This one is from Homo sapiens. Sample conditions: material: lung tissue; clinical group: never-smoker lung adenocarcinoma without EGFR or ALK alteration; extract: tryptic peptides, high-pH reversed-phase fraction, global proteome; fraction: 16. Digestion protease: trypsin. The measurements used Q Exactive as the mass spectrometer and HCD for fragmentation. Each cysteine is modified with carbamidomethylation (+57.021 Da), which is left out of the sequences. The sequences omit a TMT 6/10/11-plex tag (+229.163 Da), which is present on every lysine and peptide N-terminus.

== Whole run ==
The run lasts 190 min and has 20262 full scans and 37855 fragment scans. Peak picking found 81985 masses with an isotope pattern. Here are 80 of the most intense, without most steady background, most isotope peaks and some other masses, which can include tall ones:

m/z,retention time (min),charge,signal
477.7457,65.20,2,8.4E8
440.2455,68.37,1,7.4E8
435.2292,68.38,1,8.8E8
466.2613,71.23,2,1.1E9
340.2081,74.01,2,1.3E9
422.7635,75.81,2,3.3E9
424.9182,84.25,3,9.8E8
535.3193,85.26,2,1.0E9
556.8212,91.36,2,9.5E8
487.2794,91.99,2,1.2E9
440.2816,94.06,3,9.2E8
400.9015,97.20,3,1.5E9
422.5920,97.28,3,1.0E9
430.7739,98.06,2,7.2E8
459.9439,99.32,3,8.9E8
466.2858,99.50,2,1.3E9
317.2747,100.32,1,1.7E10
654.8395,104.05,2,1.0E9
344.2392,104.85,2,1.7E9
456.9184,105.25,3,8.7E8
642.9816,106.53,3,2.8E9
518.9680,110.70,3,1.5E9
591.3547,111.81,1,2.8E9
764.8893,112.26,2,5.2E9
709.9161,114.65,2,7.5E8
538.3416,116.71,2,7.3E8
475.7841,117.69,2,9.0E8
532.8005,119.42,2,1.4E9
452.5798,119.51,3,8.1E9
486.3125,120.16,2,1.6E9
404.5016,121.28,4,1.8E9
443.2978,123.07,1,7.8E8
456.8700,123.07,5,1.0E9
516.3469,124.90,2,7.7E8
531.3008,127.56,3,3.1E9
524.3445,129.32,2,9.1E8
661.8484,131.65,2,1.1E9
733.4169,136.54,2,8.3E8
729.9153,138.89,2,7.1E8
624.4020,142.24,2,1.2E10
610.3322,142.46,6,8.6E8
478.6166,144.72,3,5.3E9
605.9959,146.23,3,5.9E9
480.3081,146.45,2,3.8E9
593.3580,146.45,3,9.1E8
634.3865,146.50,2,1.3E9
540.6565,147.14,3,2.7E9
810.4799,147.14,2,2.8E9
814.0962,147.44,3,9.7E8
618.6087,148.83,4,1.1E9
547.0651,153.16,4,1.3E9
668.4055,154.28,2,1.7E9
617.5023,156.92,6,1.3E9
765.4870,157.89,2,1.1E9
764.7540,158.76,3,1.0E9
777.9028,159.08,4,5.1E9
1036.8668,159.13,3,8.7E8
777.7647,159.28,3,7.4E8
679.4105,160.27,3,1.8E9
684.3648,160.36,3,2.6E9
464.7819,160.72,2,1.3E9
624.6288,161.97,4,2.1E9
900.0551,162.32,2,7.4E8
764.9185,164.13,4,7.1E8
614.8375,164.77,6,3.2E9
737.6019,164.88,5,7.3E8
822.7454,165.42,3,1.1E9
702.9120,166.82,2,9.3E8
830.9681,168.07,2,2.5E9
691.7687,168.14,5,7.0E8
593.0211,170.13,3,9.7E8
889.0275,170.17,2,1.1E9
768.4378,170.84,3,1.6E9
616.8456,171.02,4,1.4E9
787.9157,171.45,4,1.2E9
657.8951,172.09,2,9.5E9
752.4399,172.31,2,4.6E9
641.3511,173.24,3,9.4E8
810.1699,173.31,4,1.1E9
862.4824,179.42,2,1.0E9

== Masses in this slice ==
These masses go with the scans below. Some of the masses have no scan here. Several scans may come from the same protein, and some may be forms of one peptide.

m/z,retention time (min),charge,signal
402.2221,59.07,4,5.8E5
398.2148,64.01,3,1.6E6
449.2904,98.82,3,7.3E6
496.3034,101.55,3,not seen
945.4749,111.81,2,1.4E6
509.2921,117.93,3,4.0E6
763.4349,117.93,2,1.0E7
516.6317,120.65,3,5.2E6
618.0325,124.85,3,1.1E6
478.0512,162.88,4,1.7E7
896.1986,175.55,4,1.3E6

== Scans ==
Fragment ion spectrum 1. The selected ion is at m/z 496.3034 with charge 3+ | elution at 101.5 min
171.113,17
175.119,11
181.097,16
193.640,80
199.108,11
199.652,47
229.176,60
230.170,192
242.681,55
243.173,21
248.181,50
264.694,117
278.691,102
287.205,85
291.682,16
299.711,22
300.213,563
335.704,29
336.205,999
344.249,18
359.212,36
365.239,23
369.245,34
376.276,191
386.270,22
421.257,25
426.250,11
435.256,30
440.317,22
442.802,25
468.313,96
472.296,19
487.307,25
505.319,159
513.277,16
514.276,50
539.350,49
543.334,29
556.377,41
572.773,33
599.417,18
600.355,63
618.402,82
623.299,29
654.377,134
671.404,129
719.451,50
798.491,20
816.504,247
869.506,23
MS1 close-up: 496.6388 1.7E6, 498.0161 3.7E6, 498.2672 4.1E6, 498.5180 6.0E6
Top candidate: RVADPTLEK (0.99)
Labelled peaks:
376.276  y1
505.319  y2
618.402  y3
719.451  y4
816.504  y5
386.270  b1
193.640  b1 2+
243.173  b2 2+
556.377  b3
278.691  b3 2+
671.404  b4
336.205  b4 2+
869.506  b6
435.256  b6 2+
487.307  y2-H2O
798.491  y5-H2O
468.313  b2-NH3
539.350  b3-NH3
654.377  b4-NH3
426.250  b6-H2O 2+
171.113  internal VA
181.097  internal PT-H2O
199.108  internal PT
230.170  tag ion

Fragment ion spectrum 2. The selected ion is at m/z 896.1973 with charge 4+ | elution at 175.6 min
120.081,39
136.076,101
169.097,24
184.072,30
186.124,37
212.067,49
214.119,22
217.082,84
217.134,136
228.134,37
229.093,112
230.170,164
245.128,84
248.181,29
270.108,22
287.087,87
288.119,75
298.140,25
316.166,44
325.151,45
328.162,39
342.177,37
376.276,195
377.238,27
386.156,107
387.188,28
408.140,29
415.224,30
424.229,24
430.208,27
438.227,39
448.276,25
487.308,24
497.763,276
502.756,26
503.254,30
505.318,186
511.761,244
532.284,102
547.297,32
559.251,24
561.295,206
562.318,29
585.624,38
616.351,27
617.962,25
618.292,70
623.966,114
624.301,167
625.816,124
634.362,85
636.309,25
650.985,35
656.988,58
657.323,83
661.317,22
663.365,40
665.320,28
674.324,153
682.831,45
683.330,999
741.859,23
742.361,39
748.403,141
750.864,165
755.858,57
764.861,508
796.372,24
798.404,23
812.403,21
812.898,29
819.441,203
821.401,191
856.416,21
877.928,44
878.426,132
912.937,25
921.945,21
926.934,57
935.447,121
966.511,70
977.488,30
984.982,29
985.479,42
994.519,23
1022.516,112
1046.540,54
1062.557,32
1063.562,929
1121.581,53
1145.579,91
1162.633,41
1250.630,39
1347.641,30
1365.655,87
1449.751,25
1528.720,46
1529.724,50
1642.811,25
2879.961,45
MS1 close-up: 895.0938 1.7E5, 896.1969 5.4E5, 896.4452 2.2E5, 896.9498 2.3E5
Top candidate: FANTM(+15.99)EFVEDYLNNVVSEAVPFANEEK as its M+1 isotope (0.95)
Labelled peaks:
376.276  y1
505.318  y2
634.362  y3
748.403  y4
819.441  y5
966.511  y6
1063.562  y7
532.284  y7 2+
1162.633  y8
1449.751  y11
377.238  b1
448.276  b2
562.318  b3
663.365  b4
487.308  y2-H2O
616.351  y3-H2O
1046.540  y7-NH3
1022.516  b7-CH4SO
1121.581  b8-CH4SO
1250.630  b9-CH4SO
1365.655  b10-CH4SO
1528.720  b11-CH4SO
270.108  internal SEA-H2O
288.119  internal SEA
316.166  internal PFA
328.162  internal NNV
342.177  internal LNN
387.188  internal VSEA
408.140  internal EDY
430.208  internal PFAN
559.251  internal PFANE
120.081  Imm-F
136.076  Imm-Y
230.170  tag ion
1529.724  b11-CH4SO M+1

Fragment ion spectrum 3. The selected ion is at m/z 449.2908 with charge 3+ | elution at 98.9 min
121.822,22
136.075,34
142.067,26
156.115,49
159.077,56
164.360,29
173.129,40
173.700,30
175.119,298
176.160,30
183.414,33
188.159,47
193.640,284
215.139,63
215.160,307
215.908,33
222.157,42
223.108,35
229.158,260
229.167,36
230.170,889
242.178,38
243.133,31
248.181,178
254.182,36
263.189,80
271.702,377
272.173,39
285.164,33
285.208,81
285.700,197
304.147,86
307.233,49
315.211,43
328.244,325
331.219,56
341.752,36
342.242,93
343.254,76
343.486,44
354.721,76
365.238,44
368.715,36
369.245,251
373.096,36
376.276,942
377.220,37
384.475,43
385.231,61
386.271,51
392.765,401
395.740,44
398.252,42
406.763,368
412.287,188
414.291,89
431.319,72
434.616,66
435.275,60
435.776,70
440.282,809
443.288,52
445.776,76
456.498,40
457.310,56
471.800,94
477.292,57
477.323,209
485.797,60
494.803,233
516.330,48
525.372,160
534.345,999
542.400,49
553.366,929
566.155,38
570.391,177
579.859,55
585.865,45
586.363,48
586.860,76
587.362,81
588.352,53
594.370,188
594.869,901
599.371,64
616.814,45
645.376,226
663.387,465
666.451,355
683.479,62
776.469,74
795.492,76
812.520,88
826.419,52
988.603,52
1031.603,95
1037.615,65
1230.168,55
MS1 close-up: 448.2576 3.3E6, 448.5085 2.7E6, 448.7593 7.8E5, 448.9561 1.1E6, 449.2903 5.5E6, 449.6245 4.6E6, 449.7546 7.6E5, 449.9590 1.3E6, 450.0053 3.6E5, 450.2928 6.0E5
Top candidate: RAILEGTK (0.90)
Labelled peaks:
376.276  y1
477.323  y2
534.345  y3
663.387  y4
776.469  y5
386.271  b1
193.640  b1 2+
457.310  b2
229.158  b2 2+
570.391  b3
285.700  b3 2+
683.479  b4
342.242  b4 2+
812.520  b5
406.763  b5 2+
435.275  b6 2+
485.797  b7 2+
516.330  y3-H2O
645.376  y4-H2O
440.282  b2-NH3
553.366  b3-NH3
666.451  b4-NH3
795.492  b5-NH3
398.252  b5-NH3 2+
542.400  a3
443.288  precursor-H2O 3+
159.077  internal GT
215.139  internal LE-CO
243.133  internal LE
230.170  tag ion

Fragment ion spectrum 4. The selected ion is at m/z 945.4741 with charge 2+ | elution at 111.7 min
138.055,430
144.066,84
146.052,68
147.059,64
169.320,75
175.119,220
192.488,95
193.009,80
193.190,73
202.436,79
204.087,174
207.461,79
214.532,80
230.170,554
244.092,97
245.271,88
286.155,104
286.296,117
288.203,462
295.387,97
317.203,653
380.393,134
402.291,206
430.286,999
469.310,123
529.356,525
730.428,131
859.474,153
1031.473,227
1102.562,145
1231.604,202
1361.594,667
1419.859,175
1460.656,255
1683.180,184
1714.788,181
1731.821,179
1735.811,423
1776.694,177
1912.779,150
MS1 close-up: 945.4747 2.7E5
Top candidate: SLVSNEGEGEQNEIR (0.99)
Labelled peaks:
175.119  y1
288.203  y2
1031.473  y9
1361.594  y12
1460.656  y13
317.203  b1
430.286  b2
529.356  b3
730.428  b5
859.474  b6
1102.562  b9
1231.604  b10
402.291  a2
244.092  internal NE
230.170  tag ion

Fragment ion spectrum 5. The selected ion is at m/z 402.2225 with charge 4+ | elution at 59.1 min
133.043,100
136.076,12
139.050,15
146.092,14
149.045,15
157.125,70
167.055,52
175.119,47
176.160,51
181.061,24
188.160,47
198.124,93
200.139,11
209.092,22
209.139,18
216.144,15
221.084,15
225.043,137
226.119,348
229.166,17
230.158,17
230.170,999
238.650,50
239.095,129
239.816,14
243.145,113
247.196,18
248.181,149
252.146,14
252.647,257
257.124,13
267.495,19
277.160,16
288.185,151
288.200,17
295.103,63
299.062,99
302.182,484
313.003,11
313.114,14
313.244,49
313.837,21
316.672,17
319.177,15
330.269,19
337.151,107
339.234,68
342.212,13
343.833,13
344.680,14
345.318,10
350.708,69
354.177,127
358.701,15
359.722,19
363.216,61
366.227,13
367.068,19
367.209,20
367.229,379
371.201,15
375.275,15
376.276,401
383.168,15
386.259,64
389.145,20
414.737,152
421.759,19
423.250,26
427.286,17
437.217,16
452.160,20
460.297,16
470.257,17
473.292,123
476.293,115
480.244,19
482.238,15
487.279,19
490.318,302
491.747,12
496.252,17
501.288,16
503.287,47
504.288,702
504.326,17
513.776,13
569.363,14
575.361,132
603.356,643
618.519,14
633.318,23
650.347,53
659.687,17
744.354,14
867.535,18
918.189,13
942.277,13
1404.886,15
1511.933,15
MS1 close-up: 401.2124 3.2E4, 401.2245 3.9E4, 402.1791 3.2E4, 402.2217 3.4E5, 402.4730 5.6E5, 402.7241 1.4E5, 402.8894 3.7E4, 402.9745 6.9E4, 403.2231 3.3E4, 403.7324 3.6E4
Top candidate: HHVPQQCNK (0.99)
Labelled peaks:
376.276  y1
490.318  y2
650.347  y3
367.229  b1
504.288  b2
252.647  b2 2+
603.356  b3
302.182  b3 2+
350.708  b4 2+
414.737  b5 2+
473.292  y2-NH3
633.318  y3-NH3
470.257  b6-NH3 2+
339.234  a1
476.293  a2
575.361  a3
198.124  internal PQ-CO
226.119  internal PQ
257.124  internal QQ
354.177  internal PQQ
133.043  Imm-C(cam)
230.170  tag ion

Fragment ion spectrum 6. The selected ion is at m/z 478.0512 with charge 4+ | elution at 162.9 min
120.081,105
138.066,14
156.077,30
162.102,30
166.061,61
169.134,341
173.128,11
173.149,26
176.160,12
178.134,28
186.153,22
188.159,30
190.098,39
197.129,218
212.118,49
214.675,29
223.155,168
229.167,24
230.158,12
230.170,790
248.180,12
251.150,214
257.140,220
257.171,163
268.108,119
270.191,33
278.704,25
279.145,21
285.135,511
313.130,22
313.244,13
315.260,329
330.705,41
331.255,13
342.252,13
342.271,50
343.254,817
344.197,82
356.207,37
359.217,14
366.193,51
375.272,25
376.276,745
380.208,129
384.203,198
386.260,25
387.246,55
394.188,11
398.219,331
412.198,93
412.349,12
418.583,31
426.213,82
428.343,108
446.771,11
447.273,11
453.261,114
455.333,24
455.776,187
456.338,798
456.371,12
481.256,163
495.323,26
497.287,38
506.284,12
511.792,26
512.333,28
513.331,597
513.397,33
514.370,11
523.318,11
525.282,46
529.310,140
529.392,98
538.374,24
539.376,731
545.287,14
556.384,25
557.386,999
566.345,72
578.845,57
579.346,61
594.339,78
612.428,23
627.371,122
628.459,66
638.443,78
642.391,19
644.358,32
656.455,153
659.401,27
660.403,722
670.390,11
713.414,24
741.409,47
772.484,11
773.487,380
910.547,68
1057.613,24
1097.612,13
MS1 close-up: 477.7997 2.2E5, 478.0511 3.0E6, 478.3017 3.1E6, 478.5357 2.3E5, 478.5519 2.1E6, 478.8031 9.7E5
Top candidate: IITVPVFHLFHK (0.99)
Labelled peaks:
376.276  y1
513.331  y2
257.171  y2 2+
660.403  y3
330.705  y3 2+
773.487  y4
387.246  y4 2+
910.547  y5
455.776  y5 2+
1057.613  y6
529.310  y6 2+
578.845  y7 2+
627.371  y8 2+
418.583  y8 3+
343.254  b1
456.338  b2
557.386  b3
656.455  b4
495.323  y2-H2O
642.391  y3-H2O
539.376  b3-H2O
638.443  b4-H2O
315.260  a1
428.343  a2
529.392  a3
628.459  a4
169.134  internal VP-CO
197.129  internal VP
223.155  internal HL-CO
251.150  internal HL
257.140  internal FH-CO
285.135  internal FH
344.197  internal PVF
384.203  internal VFH
398.219  internal FHL
481.256  internal PVFH
497.287  internal VFHL
545.287  internal FHLF
594.339  internal PVFHL
741.409  internal PVFHLF
120.081  Imm-F
230.170  tag ion
579.346  y7 2+ M+1

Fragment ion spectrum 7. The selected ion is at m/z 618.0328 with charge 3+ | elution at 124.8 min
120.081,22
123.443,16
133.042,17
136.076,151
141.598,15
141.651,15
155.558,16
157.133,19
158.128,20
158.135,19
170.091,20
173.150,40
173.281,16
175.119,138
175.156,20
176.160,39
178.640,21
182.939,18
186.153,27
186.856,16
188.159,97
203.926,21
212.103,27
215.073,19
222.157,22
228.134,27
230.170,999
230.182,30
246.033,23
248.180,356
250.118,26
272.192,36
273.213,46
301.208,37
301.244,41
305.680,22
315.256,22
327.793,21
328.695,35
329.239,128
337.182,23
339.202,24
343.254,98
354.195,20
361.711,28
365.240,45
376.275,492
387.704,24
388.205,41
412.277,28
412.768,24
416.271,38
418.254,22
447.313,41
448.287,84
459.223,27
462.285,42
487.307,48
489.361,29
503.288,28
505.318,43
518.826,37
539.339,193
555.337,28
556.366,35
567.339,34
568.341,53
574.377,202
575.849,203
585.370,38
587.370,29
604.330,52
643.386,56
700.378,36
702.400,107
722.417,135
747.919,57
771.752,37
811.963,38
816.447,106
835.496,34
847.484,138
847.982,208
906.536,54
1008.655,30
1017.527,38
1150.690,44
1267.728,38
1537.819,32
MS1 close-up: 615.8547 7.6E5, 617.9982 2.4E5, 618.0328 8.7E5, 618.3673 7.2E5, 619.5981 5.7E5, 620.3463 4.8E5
Top candidate: AQRPGLALNYYK (0.99)
Labelled peaks:
376.275  y1
539.339  y2
702.400  y3
816.447  y4
1267.728  y9
301.208  b1
585.370  b3
462.285  b7 2+
518.826  b8 2+
1150.690  b9
575.849  b9 2+
568.341  b3-NH3
722.417  b5-NH3
361.711  b5-NH3 2+
835.496  b6-NH3
418.254  b6-NH3 2+
906.536  b7-NH3
567.339  b9-NH3 2+
273.213  a1
339.202  internal PGLA
136.076  Imm-Y
230.170  tag ion

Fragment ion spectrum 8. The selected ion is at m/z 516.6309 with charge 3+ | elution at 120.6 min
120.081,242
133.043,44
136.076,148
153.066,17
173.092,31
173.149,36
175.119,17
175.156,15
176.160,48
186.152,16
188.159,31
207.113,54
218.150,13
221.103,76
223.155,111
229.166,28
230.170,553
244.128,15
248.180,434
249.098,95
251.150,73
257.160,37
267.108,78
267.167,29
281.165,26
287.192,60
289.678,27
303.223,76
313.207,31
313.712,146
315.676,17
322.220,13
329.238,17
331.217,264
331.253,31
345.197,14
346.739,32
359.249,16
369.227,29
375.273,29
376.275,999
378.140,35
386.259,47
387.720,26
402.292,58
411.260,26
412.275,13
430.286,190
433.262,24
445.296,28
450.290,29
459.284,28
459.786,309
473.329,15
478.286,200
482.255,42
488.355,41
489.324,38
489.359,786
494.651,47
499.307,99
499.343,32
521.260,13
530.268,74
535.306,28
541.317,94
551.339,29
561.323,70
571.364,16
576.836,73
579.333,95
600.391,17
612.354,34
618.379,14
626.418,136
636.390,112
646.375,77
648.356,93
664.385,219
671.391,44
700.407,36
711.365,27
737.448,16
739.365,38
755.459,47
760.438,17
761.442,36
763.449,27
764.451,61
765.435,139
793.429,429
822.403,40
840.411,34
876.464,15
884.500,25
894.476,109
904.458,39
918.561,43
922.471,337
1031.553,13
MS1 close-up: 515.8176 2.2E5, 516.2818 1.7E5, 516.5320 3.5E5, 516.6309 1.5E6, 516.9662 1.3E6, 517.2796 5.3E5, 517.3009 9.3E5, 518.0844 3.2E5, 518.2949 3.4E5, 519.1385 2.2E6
Top candidate: TVSFEEHIK (0.99)
Labelled peaks:
376.275  y1
489.359  y2
626.418  y3
313.712  y3 2+
755.459  y4
884.500  y5
331.217  b1
430.286  b2
664.385  b4
793.429  b5
922.471  b6
530.268  b7 2+
359.249  y1-NH3
737.448  y4-H2O
369.227  y4-H2O 2+
412.275  b2-H2O
499.307  b3-H2O
646.375  b4-H2O
904.458  b6-H2O
521.260  b7-H2O 2+
303.223  a1
402.292  a2
489.324  a3
636.390  a4
765.435  a5
894.476  a6
223.155  internal HI-CO
249.098  internal EH-H2O
251.150  internal HI
267.108  internal EH
120.081  Imm-F
230.170  tag ion

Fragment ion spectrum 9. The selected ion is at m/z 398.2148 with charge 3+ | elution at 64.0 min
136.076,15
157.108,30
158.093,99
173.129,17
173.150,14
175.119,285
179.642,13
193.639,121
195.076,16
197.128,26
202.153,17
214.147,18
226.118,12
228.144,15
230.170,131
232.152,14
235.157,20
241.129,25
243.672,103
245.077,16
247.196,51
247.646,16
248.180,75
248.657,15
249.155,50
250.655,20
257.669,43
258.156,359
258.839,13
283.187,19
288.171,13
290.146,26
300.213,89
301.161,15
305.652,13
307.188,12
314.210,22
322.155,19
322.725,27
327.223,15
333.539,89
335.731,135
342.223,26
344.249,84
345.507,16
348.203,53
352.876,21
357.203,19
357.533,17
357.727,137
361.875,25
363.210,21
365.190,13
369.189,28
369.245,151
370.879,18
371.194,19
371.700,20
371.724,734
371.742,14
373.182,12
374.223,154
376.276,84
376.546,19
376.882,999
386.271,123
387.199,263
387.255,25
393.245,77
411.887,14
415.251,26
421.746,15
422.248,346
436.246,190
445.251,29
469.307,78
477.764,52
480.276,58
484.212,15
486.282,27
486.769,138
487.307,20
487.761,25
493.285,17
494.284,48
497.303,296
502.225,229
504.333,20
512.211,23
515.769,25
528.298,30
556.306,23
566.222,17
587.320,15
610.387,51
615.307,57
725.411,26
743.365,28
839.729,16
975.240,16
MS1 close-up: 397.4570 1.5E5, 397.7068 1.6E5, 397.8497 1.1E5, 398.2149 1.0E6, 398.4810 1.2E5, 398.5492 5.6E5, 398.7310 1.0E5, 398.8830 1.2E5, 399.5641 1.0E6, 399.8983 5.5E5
Top candidate: RQLDEM(+15.99)R (0.98)
Labelled peaks:
175.119  y1
322.155  y2
566.222  y4
386.271  b1
193.639  b1 2+
257.669  b2 2+
314.210  b3 2+
371.724  b4 2+
436.246  b5 2+
157.108  y1-H2O
158.093  y1-NH3
258.156  y2-CH4SO
387.199  y3-CH4SO
502.225  y4-CH4SO
615.307  y5-CH4SO
743.365  y6-CH4SO
497.303  b2-NH3
249.155  b2-NH3 2+
610.387  b3-NH3
725.411  b4-NH3
363.210  b4-NH3 2+
376.882  precursor-CH4SO 3+
230.170  tag ion

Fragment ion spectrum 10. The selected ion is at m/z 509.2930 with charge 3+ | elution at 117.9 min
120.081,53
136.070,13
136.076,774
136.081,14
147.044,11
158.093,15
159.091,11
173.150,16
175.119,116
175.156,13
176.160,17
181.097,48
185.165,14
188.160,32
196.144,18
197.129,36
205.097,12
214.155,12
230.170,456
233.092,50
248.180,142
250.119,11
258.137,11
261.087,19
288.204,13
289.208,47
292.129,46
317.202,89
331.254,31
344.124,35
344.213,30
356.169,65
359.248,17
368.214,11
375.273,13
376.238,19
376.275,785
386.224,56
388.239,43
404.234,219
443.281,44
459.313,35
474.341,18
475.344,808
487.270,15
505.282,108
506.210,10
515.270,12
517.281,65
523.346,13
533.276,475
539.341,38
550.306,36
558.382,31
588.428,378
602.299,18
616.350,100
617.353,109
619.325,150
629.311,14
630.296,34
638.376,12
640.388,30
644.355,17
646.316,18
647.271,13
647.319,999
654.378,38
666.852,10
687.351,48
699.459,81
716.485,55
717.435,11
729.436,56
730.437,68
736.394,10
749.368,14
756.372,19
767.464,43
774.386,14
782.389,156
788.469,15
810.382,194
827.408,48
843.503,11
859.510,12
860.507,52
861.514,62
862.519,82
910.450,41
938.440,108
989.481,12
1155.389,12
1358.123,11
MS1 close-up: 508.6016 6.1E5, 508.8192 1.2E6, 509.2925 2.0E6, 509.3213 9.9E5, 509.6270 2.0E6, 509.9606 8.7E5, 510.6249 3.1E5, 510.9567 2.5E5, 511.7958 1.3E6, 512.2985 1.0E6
Top candidate: SSENYQIVK (0.99)
Labelled peaks:
376.275  y1
475.344  y2
588.428  y3
716.485  y4
317.202  b1
404.234  b2
533.276  b3
647.319  b4
810.382  b5
938.440  b6
359.248  y1-NH3
699.459  y4-NH3
862.519  y5-NH3
386.224  b2-H2O
515.270  b3-H2O
629.311  b4-H2O
630.296  b4-NH3
289.208  a1
376.238  a2
505.282  a3
619.325  a4
782.389  a5
910.450  a6
292.129  internal YQ
136.076  Imm-Y
230.170  tag ion

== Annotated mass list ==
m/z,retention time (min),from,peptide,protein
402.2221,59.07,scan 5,HHVPQQCNK,BIRC6
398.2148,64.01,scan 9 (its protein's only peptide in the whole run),RQLDEM(+15.99)R,PITPNA (rests on one peptide)
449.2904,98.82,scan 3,RAILEGTK,-
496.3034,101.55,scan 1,RVADPTLEK,ITPR3
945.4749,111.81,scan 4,SLVSNEGEGEQNEIR,ITPR3
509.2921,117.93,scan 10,SSENYQIVK,ITPR3
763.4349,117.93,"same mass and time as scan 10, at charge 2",SSENYQIVK,ITPR3
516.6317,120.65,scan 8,TVSFEEHIK,ITPR3 (or a close relative)
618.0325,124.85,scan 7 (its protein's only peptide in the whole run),AQRPGLALNYYK,IFT172 (rests on one peptide)
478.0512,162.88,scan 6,IITVPVFHLFHK,BIRC6
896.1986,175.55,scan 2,FANTM(+15.99)EFVEDYLNNVVSEAVPFANEEK as its M+1 isotope,ITPR3

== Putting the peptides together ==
- Scans 1, 2, 4, 8 and 10: 5 peptides of Inositol 1,4,5-trisphosphate-gated calcium channel ITPR3 (ITPR3, Q14573). These scans cover residues 830-856, 1165-1173, 1458-1466, 2552-2560 and 2609-2623 of its 2671 residues. 1 of the peptides could also come from a close relative.
- Scans 5 and 6: 2 peptides of Dual E2 ubiquitin-conjugating enzyme/E3 ubiquitin-protein ligase BIRC6 (BIRC6, Q9NR09). These scans cover residues 3667-3675 and 3959-3970 of its 4857 residues.